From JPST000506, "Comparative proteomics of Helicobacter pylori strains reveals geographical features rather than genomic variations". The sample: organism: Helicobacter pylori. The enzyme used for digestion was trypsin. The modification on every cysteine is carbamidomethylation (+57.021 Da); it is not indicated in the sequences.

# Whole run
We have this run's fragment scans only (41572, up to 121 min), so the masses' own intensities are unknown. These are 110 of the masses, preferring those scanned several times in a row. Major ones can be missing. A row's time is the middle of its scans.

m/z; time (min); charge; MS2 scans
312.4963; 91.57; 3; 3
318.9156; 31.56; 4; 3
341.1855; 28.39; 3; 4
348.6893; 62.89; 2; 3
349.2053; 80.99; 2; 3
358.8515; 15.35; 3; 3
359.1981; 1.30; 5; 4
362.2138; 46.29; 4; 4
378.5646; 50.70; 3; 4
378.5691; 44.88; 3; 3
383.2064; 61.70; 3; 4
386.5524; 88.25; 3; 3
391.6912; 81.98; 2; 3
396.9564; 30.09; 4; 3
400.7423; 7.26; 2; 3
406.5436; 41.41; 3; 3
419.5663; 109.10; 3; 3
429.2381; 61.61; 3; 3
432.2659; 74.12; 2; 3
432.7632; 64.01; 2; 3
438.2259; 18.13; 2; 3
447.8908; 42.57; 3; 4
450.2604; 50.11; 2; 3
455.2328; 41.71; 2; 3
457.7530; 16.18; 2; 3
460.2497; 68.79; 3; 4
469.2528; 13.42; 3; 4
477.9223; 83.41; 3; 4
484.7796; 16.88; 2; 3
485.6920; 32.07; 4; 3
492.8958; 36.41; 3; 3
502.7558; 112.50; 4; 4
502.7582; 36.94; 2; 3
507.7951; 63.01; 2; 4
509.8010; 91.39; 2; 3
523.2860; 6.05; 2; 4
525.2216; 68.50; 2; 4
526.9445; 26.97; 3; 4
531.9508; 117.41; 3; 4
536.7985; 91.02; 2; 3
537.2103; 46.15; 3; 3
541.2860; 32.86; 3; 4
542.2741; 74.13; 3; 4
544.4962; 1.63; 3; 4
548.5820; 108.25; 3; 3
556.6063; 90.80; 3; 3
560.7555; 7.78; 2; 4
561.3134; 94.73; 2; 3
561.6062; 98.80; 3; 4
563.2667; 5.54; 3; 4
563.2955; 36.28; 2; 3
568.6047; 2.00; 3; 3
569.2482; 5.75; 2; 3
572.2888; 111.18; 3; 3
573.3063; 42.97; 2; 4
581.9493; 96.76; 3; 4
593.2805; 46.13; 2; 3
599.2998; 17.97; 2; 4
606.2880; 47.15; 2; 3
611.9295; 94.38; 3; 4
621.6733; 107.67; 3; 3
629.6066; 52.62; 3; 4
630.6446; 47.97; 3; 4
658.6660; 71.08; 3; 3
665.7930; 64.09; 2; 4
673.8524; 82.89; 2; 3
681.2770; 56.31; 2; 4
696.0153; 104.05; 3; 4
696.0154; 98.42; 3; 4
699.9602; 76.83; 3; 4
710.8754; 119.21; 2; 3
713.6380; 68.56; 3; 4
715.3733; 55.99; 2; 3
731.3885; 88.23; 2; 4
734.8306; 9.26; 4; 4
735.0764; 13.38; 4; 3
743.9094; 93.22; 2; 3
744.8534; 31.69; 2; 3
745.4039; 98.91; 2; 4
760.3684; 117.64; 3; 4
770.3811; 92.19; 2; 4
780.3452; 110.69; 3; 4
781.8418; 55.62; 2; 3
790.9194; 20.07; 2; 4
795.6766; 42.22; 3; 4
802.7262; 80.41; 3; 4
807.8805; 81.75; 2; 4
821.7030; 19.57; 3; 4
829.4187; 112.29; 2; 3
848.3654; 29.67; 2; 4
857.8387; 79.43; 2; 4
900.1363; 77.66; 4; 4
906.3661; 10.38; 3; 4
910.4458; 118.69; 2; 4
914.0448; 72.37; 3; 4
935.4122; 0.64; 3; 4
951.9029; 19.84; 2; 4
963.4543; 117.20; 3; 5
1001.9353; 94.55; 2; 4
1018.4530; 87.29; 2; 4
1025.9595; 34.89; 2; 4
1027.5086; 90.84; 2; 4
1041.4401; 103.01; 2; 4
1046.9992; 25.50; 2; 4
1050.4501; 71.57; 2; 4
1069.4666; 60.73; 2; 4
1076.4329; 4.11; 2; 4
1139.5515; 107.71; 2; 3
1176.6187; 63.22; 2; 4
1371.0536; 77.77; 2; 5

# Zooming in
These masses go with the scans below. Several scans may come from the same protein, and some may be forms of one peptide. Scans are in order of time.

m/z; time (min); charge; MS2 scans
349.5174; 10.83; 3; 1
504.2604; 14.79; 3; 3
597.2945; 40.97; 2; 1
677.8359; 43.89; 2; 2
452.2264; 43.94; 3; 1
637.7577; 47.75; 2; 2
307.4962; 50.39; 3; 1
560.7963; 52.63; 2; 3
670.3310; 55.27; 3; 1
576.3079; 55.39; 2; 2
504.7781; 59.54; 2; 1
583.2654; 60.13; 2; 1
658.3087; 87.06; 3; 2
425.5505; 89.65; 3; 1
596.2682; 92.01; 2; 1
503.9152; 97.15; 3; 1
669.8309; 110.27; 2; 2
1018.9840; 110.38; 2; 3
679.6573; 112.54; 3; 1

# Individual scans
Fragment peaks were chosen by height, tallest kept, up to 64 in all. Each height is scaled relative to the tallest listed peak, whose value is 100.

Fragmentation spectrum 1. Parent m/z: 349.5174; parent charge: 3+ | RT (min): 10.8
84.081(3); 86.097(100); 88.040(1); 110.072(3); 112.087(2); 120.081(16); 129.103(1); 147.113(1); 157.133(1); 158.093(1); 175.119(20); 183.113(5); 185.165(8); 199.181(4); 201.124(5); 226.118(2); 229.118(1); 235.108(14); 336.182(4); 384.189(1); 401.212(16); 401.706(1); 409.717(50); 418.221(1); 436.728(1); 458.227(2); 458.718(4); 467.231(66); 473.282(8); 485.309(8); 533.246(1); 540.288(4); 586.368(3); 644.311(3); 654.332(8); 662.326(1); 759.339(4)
Peptide: IDFNRPER
Assignment confidence: near certain
Peak identities: immonium L/I 86.097; immonium D 88.040; immonium R-NH3 112.087; immonium F 120.081; y1-NH3 158.093; y1 175.119; a2 201.124; b2 229.118; y5²⁺ 336.182; y3-NH3 384.189; y3 401.212; y6²⁺ 409.717; int FNR 418.221; y7-H2O²⁺ 458.227; y7-NH3²⁺ 458.718; y7²⁺ 467.231; int DFNR 533.246; y4-NH3 540.288; y5-NH3 654.332

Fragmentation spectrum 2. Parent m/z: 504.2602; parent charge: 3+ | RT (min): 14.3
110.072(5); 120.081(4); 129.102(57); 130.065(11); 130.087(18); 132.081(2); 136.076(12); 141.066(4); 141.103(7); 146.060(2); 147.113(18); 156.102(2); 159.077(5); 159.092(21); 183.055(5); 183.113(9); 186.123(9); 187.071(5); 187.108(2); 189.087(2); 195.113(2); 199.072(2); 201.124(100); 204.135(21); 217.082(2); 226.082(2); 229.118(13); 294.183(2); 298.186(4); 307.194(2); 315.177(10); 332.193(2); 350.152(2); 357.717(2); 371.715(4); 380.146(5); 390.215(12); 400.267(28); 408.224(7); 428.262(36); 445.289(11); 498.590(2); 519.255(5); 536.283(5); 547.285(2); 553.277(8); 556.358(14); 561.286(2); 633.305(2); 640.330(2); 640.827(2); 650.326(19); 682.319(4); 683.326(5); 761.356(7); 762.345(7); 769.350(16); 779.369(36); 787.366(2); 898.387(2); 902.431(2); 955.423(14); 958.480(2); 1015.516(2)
Peptide: RTGIKGESEYWGK
Assignment confidence: near certain
Peak identities: y1-H2O 129.102; y1-NH3 130.087; immonium Y 136.076; y1 147.113; immonium W 159.092; y2-H2O 186.123; y2-NH3 187.108; y2 204.135; b6-H2O²⁺ 298.186; b6²⁺ 307.194; b3 315.177; b7²⁺ 371.715; int SEY 380.146; y3 390.215; a4 400.267; b4 428.262; p-NH3³⁺ 498.590; y4 553.277; b5 556.358; b10²⁺ 561.286; y5 682.319; y6 769.350; y7 898.387; y8 955.423

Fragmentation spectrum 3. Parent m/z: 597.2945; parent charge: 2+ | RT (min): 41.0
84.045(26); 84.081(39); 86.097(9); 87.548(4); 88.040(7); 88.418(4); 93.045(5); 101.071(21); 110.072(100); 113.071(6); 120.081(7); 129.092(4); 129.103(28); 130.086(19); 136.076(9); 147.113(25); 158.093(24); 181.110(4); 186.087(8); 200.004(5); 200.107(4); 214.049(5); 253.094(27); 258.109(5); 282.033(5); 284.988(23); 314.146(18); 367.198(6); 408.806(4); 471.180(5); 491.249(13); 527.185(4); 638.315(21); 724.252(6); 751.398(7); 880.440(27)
Peptide: NAQEIFSQEK
Assignment confidence: near certain
Peak identities: immonium E-H2O 84.045; immonium K-NH3 84.081; immonium L/I 86.097; immonium Q 101.071; immonium F 120.081; y1-H2O 129.103; y1-NH3 130.086; y1 147.113; a2 158.093; b2 186.087; b3 314.146; y6-H2O²⁺ 367.198; y4 491.249; y5 638.315; y6 751.398; y7 880.440

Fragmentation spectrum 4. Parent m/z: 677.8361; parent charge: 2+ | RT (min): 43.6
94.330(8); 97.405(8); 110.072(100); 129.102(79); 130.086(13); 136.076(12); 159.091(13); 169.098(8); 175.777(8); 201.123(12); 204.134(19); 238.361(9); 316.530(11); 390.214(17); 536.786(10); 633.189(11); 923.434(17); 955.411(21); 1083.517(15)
Relative to scan 2, the neutral mass is about 156.10 Da lighter. Recurring here: that scan's y2, y3 and y8.
Peptide: TGIKGESEYWGK
Assignment confidence: very likely
Peak identities: y1-H2O 129.102; y1-NH3 130.086; immonium Y 136.076; immonium W 159.091; y2 204.134; y3 390.214; y8 955.411; y9 1083.517

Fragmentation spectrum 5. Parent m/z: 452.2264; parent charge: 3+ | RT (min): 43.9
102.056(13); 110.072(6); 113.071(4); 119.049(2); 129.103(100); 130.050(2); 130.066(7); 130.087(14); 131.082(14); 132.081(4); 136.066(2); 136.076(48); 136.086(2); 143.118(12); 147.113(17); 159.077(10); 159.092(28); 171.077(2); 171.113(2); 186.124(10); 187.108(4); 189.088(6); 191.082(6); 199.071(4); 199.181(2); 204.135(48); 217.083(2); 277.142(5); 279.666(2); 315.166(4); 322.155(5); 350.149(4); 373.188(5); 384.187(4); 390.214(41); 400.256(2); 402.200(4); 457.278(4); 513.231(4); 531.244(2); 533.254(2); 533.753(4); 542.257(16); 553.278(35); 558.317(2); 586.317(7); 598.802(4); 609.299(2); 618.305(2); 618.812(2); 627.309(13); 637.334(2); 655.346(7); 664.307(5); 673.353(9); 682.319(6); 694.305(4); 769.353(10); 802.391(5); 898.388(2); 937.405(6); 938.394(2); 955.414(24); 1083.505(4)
Same neutral mass as scan 4, at another charge and at about the same time. The peaks in common include that scan's y2, y3, y8 and y9.
Peptide: TGIKGESEYWGK
Assignment confidence: near certain
Peak identities: immonium E 102.056; y1-H2O 129.103; y1-NH3 130.087; a2 131.082; immonium Y 136.076; int GI-CO 143.118; y1 147.113; b2 159.077; immonium W 159.092; int GI 171.113; y2-H2O 186.124; y2-NH3 187.108; int ES-CO 189.088; int ES-H2O 199.071; y2 204.135; int ES 217.083; y4²⁺ 277.142; int KGE 315.166; int YW-CO 322.155; int YW 350.149; y3-NH3 373.188; y3 390.214; b4 400.256; int KGES 402.200; b5 457.278; y9-H2O²⁺ 533.254; y9²⁺ 542.257; y4 553.278; b6 586.317; y10²⁺ 598.802; y11-H2O²⁺ 618.305; y11-H2O²⁺ M+1 618.812; y11²⁺ 627.309; b7-H2O 655.346; y5-H2O 664.307; b7 673.353; y5 682.319; y6 769.353; b8 802.391; y7 898.388; y8-H2O 937.405; y8-NH3 938.394; y8 955.414; y9 1083.505

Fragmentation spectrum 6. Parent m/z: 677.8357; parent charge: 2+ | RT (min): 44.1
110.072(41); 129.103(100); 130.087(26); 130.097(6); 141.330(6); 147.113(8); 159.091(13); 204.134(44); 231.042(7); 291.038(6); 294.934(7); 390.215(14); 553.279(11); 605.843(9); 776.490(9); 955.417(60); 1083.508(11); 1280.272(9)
Same neutral mass as scan 5, in a different charge state and at about the same time. Shared peaks include that scan's y1, y2, y3, y4, y8 and y9.
Peptide: TGIKGESEYWGK
Assignment confidence: near certain
Peak identities: y1-H2O 129.103; y1-NH3 130.087; y1 147.113; immonium W 159.091; y2 204.134; y3 390.215; y4 553.279; y8 955.417; y9 1083.508

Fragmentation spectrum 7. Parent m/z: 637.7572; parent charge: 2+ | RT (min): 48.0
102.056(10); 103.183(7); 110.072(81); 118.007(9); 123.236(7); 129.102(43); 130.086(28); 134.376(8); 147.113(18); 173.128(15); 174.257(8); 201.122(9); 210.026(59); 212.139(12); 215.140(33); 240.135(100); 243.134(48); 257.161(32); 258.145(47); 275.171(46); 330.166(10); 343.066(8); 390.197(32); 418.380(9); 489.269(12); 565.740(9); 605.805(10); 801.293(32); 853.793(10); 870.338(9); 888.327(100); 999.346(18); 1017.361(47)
Peptide: no reliable match

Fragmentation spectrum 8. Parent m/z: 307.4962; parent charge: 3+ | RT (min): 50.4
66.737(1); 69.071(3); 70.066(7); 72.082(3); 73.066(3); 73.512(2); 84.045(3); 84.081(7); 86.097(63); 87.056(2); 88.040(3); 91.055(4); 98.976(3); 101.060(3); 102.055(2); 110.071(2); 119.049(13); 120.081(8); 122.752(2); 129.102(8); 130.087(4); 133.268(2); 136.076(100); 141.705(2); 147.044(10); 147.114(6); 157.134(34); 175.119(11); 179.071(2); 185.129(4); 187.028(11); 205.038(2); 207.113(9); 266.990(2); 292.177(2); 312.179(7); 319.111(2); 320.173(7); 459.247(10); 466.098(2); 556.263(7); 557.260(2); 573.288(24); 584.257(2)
Peptide: YAINFHR
Assignment confidence: toss-up
Peak identities: immonium L/I 86.097; immonium N 87.056; immonium H 110.071; immonium F 120.081; immonium Y 136.076; int AI-CO 157.134; y1 175.119; int AI 185.129; a2 207.113; y2 312.179; y3 459.247; y4-NH3 556.263; y4 573.288

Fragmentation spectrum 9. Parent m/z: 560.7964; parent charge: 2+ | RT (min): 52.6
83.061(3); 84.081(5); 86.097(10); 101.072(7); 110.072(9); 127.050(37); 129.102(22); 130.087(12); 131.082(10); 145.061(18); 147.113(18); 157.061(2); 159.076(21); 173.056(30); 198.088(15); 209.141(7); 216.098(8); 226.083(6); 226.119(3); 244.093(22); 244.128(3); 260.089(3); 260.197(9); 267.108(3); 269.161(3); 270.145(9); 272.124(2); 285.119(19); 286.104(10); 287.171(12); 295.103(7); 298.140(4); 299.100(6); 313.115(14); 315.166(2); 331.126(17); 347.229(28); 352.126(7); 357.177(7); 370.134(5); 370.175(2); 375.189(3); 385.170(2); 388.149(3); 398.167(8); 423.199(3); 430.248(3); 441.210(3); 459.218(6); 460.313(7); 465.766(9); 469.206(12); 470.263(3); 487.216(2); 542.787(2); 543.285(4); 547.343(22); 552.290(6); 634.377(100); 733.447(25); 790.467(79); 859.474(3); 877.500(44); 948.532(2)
Peptide: GDASGVSSLSIK
Assignment confidence: near certain
Peak identities: immonium K-NH3 84.081; immonium L/I 86.097; y1-H2O 129.102; y1-NH3 130.087; int AS-CO 131.082; a2 145.061; y1 147.113; int AS 159.076; b2 173.056; a3 216.098; b3-H2O 226.083; int SGV-H2O 226.119; b3 244.093; int SGV 244.128; y2 260.197; b4-H2O 313.115; int ASGV 315.166; b4 331.126; y3 347.229; b5-H2O 370.134; int SSLS 375.189; b5 388.149; y9-H2O²⁺ 430.248; a6 459.218; y4 460.313; y10-H2O²⁺ 465.766; b6-H2O 469.206; b6 487.216; y5 547.343; y6 634.377; y7 733.447; y8 790.467; y9 877.500; y10 948.532

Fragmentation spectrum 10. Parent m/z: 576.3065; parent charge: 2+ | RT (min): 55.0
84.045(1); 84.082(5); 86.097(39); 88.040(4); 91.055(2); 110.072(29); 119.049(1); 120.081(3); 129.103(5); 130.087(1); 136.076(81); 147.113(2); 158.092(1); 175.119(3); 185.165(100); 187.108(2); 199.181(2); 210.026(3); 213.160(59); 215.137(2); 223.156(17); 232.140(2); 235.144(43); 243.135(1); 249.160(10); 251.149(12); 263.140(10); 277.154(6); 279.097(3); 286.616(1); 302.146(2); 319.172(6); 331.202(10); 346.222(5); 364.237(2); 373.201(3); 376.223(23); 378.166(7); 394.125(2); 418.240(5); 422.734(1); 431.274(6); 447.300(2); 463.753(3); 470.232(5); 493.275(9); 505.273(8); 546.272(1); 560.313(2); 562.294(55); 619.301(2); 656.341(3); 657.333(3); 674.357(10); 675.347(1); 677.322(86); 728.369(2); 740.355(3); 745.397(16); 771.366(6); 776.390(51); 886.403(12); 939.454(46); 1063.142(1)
Peptide: VLYVDGSVSGR
Assignment confidence: near certain
Peak identities: immonium L/I 86.097; immonium D 88.040; immonium Y 136.076; y1-NH3 158.092; y1 175.119; a2 185.165; int SV 187.108; b2 213.160; y2 232.140; int YV-CO 235.144; int LY-CO 249.160; int YV 263.140; int LY 277.154; y3-NH3 302.146; y3 319.172; b3 376.223; int YVD 378.166; y4 418.240; y9²⁺ 470.232; y5 505.273; y6 562.294; y7 677.322; y8 776.390; y9 939.454
Probably co-isolated: HLLEYDDVANEQRK, charge 3, m/z 577.29; its peaks: y1 147.113; b2 251.149; b3 364.237; y3 431.274; b4 493.275; y4 560.313; b5 656.341; y5 674.357; y6 745.397; b6 771.366

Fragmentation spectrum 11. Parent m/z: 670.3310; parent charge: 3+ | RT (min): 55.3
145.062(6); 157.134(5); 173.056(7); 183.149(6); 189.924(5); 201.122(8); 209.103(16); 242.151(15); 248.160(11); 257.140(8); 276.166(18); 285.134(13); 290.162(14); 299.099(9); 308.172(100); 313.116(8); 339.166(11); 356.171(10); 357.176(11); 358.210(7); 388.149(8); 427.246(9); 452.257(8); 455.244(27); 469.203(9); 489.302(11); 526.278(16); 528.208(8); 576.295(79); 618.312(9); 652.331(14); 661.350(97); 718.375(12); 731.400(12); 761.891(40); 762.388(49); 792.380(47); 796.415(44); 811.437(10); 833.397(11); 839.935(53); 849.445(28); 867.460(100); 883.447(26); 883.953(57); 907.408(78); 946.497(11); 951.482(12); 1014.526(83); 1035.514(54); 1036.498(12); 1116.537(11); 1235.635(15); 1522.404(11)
Compared with scan 9, this peptide measures about 888.39 Da heavier. The peaks in common include scan 9's b2 and b5. Shifted by that mass: that scan's y1 to 1035.514 (y9 here), y3 to 1235.635 (y11 here).
Peptide: GDASGVSSLSIKN[Deamidated]TATNETR
Assignment confidence: very likely
Peak identities: a2 145.062; b2 173.056; y2 276.166; b4-H2O 313.116; b5 388.149; b6-H2O 469.203; y11²⁺ 618.312; y13²⁺ 718.375; y14²⁺ 761.891; y14²⁺ M+1 762.388; y7 792.380; y15²⁺ 811.437; y16²⁺ 839.935; y17²⁺ 883.447; y8 907.408; y9 1035.514; y11 1235.635

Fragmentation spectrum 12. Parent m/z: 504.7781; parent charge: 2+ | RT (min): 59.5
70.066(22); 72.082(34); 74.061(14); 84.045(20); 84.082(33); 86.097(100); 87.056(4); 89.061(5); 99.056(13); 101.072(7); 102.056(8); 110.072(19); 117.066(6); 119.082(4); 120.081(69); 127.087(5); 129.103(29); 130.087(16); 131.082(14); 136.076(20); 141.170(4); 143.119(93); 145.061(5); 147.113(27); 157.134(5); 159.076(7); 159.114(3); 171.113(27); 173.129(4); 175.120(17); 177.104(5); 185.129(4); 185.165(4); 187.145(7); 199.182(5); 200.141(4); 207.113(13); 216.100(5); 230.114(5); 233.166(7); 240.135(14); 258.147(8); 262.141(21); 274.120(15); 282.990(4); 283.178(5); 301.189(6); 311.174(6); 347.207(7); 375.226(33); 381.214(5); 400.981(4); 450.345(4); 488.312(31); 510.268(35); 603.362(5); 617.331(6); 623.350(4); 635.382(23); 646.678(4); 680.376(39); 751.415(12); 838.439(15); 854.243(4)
Peptide: GLSAGLYATR
Assignment confidence: near certain
Peak identities: immonium T 74.061; immonium L/I 86.097; immonium Y 136.076; a2 143.119; b2 171.113; y1 175.120; int SAG 216.100; b3-H2O 240.135; b3 258.147; b4-H2O 311.174; y3 347.207; y4 510.268; y5 623.350; y6 680.376; y7 751.415; y8 838.439

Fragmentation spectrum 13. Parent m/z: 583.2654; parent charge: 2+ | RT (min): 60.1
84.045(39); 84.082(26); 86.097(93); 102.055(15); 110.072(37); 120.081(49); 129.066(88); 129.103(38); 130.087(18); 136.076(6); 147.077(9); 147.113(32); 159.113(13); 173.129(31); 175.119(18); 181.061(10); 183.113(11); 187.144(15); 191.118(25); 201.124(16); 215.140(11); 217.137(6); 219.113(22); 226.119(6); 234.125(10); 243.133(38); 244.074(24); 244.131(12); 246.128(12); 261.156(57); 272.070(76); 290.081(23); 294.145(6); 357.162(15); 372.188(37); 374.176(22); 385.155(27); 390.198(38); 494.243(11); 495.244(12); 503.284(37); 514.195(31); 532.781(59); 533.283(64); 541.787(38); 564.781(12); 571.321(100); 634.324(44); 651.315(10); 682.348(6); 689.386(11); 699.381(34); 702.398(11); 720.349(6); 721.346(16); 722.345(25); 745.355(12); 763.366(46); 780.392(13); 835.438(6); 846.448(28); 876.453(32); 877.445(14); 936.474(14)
Peptide: ECLEMIENK
Assignment confidence: near certain
Peak identities: immonium E-H2O 84.045; immonium K-NH3 84.082; immonium L/I 86.097; a1 102.055; y1-H2O 129.103; y1-NH3 130.087; y1 147.113; y2-NH3 244.131; y2 261.156; b2-H2O 272.070; b2 290.081; y3-H2O 372.188; int LEM 374.176; b3-H2O 385.155; y3 390.198; y4 503.284; b4-H2O 514.195; y5 634.324; y6-H2O 745.355; y6 763.366; y7 876.453

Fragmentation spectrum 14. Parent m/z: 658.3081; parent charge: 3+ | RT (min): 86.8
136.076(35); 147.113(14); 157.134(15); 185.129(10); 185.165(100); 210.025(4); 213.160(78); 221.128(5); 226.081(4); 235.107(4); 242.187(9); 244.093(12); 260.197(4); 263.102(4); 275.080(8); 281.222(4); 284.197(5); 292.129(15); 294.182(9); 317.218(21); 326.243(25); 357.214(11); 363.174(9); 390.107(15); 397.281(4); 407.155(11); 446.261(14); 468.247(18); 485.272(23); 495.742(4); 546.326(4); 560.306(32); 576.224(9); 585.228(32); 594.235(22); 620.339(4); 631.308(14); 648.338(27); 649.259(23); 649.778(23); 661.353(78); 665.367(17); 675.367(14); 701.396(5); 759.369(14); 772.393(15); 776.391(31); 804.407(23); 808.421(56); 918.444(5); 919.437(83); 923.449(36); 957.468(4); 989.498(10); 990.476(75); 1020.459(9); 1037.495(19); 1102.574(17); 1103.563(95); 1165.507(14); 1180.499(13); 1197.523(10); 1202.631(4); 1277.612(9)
Peptide: KINQYQCDDFTNEGLK
Assignment confidence: near certain
Peak identities: immonium Y 136.076; y1 147.113; b2 242.187; y2 260.197; y3 317.218; y4 446.261; y5 560.306; y6 661.353; y7 808.421; y8 923.449; y9-H2O 1020.459; b9 1165.507; y10-H2O 1180.499
Probably co-isolated: IVLANEEDATLK, charge 2, m/z 658.36; its peaks: b2 213.160; b3 326.243; b4 397.281; y8 919.437; y9 990.476; y10 1103.563; y11 1202.631

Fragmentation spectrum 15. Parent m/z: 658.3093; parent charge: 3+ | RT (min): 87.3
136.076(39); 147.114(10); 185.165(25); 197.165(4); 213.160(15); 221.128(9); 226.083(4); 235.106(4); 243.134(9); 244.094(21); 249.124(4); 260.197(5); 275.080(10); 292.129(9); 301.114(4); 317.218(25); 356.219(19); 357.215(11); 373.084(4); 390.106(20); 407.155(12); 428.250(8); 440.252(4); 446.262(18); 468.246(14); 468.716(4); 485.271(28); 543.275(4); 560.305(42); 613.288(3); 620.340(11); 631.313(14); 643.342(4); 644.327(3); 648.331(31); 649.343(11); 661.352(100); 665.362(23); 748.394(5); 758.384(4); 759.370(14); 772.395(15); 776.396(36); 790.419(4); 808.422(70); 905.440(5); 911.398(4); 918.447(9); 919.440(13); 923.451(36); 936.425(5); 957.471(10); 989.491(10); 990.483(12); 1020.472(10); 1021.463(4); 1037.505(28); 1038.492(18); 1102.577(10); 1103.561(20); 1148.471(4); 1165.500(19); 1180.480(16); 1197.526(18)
The same precursor as scan 14. The peaks in common include that scan's y1, y2, y3, y4, y5, y6, y7 and y8.
Peptide: KINQYQCDDFTNEGLK
Assignment confidence: near certain
Peak identities: immonium Y 136.076; y1 147.114; int FT-CO 221.128; int NE-H2O 226.083; int NE 244.094; int FT 249.124; y2 260.197; int QY 292.129; int NEG 301.114; y3 317.218; y4-H2O 428.250; y4 446.262; y5-NH3 543.275; y5 560.305; y6-H2O 643.342; y6-NH3 644.327; y6 661.352; b6-NH3 758.384; y7-H2O 790.419; y7 808.422; y8-H2O 905.440; y8 923.451; y9-H2O 1020.472; y9-NH3 1021.463; y9 1038.492; b9-NH3 1148.471; b9 1165.500; y10-H2O 1180.480

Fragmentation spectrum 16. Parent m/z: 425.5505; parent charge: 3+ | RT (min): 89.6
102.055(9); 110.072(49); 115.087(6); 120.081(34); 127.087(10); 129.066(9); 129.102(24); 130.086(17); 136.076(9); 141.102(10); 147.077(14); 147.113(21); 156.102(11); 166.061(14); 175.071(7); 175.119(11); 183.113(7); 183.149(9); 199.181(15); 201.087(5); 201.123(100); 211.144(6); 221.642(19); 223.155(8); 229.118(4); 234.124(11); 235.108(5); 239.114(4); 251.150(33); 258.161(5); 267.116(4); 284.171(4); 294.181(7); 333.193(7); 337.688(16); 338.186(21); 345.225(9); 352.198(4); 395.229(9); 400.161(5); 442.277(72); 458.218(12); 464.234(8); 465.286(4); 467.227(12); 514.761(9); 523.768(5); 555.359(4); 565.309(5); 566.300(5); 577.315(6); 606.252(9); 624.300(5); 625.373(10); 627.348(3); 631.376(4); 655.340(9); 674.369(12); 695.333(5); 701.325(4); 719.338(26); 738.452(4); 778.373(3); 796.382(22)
Peptide: DIIHTANDTFK
Assignment confidence: near certain
Peak identities: immonium H 110.072; immonium F 120.081; y1-H2O 129.102; y1-NH3 130.086; y1 147.113; a2 201.123; b2 229.118; y2 294.181; int IHT 352.198; y3 395.229; y8-H2O²⁺ 458.218; int IIHT 465.286; y8²⁺ 467.227; y9-H2O²⁺ 514.761; y9²⁺ 523.768; y5 624.300; y6 695.333; y7-H2O 778.373; y7 796.382

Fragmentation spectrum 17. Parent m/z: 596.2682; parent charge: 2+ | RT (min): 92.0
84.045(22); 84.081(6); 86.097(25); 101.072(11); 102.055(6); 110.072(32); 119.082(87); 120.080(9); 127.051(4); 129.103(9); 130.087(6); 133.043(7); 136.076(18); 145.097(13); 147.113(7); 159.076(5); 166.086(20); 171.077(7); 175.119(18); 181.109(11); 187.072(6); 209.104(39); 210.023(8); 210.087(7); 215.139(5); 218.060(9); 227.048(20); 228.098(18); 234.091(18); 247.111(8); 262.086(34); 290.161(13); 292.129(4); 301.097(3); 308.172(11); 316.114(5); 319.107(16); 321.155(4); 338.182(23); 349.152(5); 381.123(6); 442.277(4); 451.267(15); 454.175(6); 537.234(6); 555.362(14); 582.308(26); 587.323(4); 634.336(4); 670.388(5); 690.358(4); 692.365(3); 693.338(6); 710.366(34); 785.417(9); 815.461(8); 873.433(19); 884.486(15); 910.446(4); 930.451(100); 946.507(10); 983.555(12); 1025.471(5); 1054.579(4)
Peptide: TCGYQMLYR
Assignment confidence: near certain
Peak identities: immonium Q-NH3 84.045; immonium L/I 86.097; immonium Q 101.072; immonium C(cam) 133.043; immonium Y 136.076; y1 175.119; int CG 218.060; a2 234.091; b2 262.086; int YQ 292.129; b3-H2O 301.097; b3 319.107; y2-NH3 321.155; y2 338.182; int GYQ 349.152; int CGY 381.123; y3 451.267; y8-NH3²⁺ 537.234; y4 582.308; y5-NH3 693.338; y5 710.366; y6 873.433; y7 930.451

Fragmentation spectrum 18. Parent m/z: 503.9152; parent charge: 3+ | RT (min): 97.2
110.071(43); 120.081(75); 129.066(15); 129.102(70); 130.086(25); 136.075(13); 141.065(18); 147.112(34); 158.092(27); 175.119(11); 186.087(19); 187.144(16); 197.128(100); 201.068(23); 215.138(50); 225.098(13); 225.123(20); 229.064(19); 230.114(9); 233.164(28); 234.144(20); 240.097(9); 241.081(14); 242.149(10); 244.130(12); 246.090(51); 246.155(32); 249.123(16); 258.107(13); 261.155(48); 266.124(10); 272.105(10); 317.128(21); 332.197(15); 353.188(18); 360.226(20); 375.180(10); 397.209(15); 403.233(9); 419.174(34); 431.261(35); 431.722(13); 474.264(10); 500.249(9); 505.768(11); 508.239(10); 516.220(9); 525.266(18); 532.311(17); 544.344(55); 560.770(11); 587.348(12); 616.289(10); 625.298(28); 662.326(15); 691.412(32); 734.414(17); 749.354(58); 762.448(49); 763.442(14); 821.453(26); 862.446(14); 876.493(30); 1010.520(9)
Peptide: ELQEFISHQYSK as its M+1 isotope
Assignment confidence: likely
Alternative assignments: ELQ[Deamidated]EFISHQYSK, long shot
Deamidation and a 13C precursor both add about 1 Da.
Peak identities (top candidate): immonium H 110.071; immonium F 120.081; y1-H2O 129.102; y1-NH3 130.086; immonium Y 136.075; y1 147.112; a2 215.138; b2-H2O 225.123; y2 234.144; y6²⁺ 375.180; y3 397.209; y7²⁺ 431.722; y4-NH3 508.239; int SHQY 516.220; y4 525.266; y9-H2O²⁺ 560.770; y10-NH3²⁺ 625.298; y5 662.326; y6 749.354; y7 862.446

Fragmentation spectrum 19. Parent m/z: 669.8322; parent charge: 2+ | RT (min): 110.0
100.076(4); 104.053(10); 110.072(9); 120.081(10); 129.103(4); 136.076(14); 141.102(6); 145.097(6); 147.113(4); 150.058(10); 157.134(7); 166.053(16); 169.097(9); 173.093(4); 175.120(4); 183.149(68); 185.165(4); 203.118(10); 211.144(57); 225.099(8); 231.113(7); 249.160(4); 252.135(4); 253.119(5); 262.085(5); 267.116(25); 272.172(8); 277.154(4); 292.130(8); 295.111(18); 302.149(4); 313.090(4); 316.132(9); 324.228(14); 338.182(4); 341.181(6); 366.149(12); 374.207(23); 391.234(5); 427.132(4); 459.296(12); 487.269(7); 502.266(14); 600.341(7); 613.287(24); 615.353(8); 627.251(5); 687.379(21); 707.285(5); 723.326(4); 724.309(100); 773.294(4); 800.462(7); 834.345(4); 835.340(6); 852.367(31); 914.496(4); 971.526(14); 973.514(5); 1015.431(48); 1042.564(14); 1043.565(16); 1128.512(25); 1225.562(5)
Peptide: LPLYQPCYRE
Assignment confidence: near certain
Peak identities: immonium Y 136.076; a2 183.149; b2 211.144; int LY-CO 249.160; int LY 277.154; int YQ 292.130; b3 324.228; int PLY 374.207; int PLYQ 502.266; y9²⁺ 613.287; b5 615.353; y4 627.251; y5-NH3 707.285; y5 724.309; y6-NH3 835.340; y6 852.367; y7 1015.431; y8 1128.512; y9 1225.562

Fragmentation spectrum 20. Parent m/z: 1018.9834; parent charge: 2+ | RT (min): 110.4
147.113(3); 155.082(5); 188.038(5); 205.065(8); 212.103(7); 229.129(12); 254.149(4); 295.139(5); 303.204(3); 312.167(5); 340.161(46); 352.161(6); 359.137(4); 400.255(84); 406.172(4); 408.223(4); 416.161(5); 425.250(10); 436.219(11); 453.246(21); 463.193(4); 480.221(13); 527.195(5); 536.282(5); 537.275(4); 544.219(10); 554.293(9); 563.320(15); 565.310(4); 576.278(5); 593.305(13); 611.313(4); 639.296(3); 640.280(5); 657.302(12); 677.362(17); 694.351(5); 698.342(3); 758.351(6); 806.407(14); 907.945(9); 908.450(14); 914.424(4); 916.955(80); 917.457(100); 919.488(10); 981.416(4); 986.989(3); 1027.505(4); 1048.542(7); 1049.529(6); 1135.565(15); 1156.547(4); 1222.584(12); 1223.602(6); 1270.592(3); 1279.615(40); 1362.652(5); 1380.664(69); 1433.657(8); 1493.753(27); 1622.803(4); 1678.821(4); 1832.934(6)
Peptide: GM[Oxidation]PGGQITGSSEIENYPGVK
Assignment confidence: near certain
Peak identities: y1 147.113; int PG 155.082; b2 205.065; int PGG 212.103; int PGV 254.149; b4-CH4SO 295.139; y3 303.204; int PGGQ 340.161; b5-CH4SO 352.161; b4 359.137; y4 400.255; b5 416.161; int PGGQI 453.246; b6-CH4SO 480.221; b6-NH3 527.195; b6 544.219; int PGGQIT 554.293; y5 563.320; b7-CH4SO 593.305; b7-H2O 639.296; b7-NH3 640.280; b7 657.302; y6 677.362; b8-CH4SO 694.351; b8 758.351; y7 806.407; y18-H2O²⁺ 907.945; y18-NH3²⁺ 908.450; y18²⁺ 916.955; y18²⁺ M+1 917.457; y8 919.488; p-CH4SO²⁺ 986.989; y9 1048.542; y10 1135.565; y12 1279.615; y13-H2O 1362.652; y13 1380.664; y14 1493.753; y16 1678.821

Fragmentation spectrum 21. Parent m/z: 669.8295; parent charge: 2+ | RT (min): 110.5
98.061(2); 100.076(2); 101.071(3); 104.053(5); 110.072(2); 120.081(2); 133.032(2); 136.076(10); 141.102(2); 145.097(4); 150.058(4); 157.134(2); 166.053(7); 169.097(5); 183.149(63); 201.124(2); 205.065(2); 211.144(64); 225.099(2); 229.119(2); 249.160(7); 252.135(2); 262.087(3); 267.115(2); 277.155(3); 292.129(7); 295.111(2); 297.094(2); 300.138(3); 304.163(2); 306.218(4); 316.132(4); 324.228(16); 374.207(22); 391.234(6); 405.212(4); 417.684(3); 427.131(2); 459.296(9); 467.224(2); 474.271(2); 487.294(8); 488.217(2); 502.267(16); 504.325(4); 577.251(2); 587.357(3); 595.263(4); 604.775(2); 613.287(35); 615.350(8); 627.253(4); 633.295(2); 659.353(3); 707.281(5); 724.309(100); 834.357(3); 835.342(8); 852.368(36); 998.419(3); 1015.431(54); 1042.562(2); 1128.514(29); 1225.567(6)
Same precursor as scan 19. Recurring here: that scan's b5, y4, y5, y6, y7, y8, y9 and y9²⁺.
Peptide: LPLYQPCYRE
Assignment confidence: near certain
Peak identities: immonium Q 101.071; immonium Y 136.076; a2 183.149; b2 211.144; int LY-CO 249.160; int LY 277.155; int YQ 292.129; y2 304.163; b3-H2O 306.218; b3 324.228; int PLY 374.207; int LYQ 405.212; y6-H2O²⁺ 417.684; a4 459.296; y3 467.224; b4 487.294; int PLYQ 502.267; a5 587.357; y9-NH3²⁺ 604.775; y9²⁺ 613.287; b5 615.350; y4 627.253; y5-NH3 707.281; y5 724.309; y6-H2O 834.357; y6-NH3 835.342; y6 852.368; y7 1015.431; y8 1128.514; y9 1225.567

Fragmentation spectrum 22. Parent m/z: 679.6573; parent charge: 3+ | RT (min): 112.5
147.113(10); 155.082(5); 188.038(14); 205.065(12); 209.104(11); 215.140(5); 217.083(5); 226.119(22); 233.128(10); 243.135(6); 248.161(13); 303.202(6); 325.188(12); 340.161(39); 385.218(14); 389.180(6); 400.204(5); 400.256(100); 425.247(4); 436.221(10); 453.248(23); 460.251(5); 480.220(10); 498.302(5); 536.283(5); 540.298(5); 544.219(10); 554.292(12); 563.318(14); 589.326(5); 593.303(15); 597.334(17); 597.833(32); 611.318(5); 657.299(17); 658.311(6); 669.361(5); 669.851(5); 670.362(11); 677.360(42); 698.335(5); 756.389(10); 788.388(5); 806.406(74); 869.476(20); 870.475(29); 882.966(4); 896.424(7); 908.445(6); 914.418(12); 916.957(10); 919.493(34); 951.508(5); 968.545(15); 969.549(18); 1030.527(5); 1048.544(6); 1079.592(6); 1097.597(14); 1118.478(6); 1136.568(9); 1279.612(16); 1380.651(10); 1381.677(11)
Same neutral mass as scan 20, at another charge, but 2 min later. Recurring here: that scan's y5, y6, y7, y8, y9, y12, y13 and y18²⁺.
Peptide: GM[Oxidation]PGGQITGSSEIENYPGVK
Assignment confidence: near certain
Peak identities: y1 147.113; int PG 155.082; b2 205.065; int IT 215.140; int SE 217.083; int EI 243.135; y3 303.202; int PGGQ 340.161; y4 400.256; int PGGQI 453.248; y8²⁺ 460.251; b6-CH4SO 480.220; b6 544.219; int PGGQIT 554.292; y5 563.318; b7-CH4SO 593.303; b7 657.299; y6 677.360; y7-H2O 788.388; y7 806.406; y18-NH3²⁺ 908.445; y18²⁺ 916.957; y8 919.493; y9-H2O 1030.527; y9 1048.544; b12 1118.478; y12 1279.612; y13 1380.651
Probably co-isolated: YPQVLEEIHTK, charge 2, m/z 678.86; its peaks: y2 248.161; y3 385.218; b3 389.180; y4 498.302; y6 756.389; y7 869.476; y8 968.545

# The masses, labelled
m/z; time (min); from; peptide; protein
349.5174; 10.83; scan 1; IDFNRPER; Uncharacterized protein (A0A2A6V9Y7)
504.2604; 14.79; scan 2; RTGIKGESEYWGK; trxB
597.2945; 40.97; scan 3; NAQEIFSQEK; uvrC
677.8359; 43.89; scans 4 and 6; TGIKGESEYWGK; trxB
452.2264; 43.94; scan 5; TGIKGESEYWGK; trxB
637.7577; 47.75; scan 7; not assigned; -
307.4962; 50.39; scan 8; YAINFHR (uncertain); uvrC, if the peptide is right
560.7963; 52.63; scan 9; GDASGVSSLSIK; trxB
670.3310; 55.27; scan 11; GDASGVSSLSIKN[Deamidated]TATNETR; a variant or close relative of trxB
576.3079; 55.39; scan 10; VLYVDGSVSGR; Uncharacterized protein (A0A2A6V9Y7)
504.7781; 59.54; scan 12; GLSAGLYATR; trxB
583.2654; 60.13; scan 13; ECLEMIENK; uvrC
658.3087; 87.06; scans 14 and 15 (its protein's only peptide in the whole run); KINQYQCDDFTNEGLK; Lipoprotein (A0A1Q9JAU9) (rests on one peptide)
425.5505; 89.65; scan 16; DIIHTANDTFK; a variant or close relative of uvrC
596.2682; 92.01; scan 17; TCGYQMLYR; Uncharacterized protein (A0A2A6V9Y7)
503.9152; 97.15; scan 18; ELQEFISHQYSK as its M+1 isotope (uncertain); uvrC
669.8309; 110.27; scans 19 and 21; LPLYQPCYRE; Uncharacterized protein (A0A2A6V9Y7)
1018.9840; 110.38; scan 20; GM[Oxidation]PGGQITGSSEIENYPGVK; trxB
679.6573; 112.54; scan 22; GM[Oxidation]PGGQITGSSEIENYPGVK; trxB

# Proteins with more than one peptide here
- Scans 1, 10, 17, 19 and 21: 4 peptides of Uncharacterized protein (B0X41_07030, A0A2A6V9Y7). These scans cover residues 167-186, 196-203 and 210-219 of its 219 residues.
- Scans 2, 4, 5, 6, 9, 11, 12, 20 and 22: 6 peptides of Thioredoxin reductase (trxB, P56431) or of its close relatives.
- Scans 3, 13, 16 and 18: 4 peptides of UvrABC system protein C (uvrC, P56428) or of its close relatives. Scan 8 may belong here too.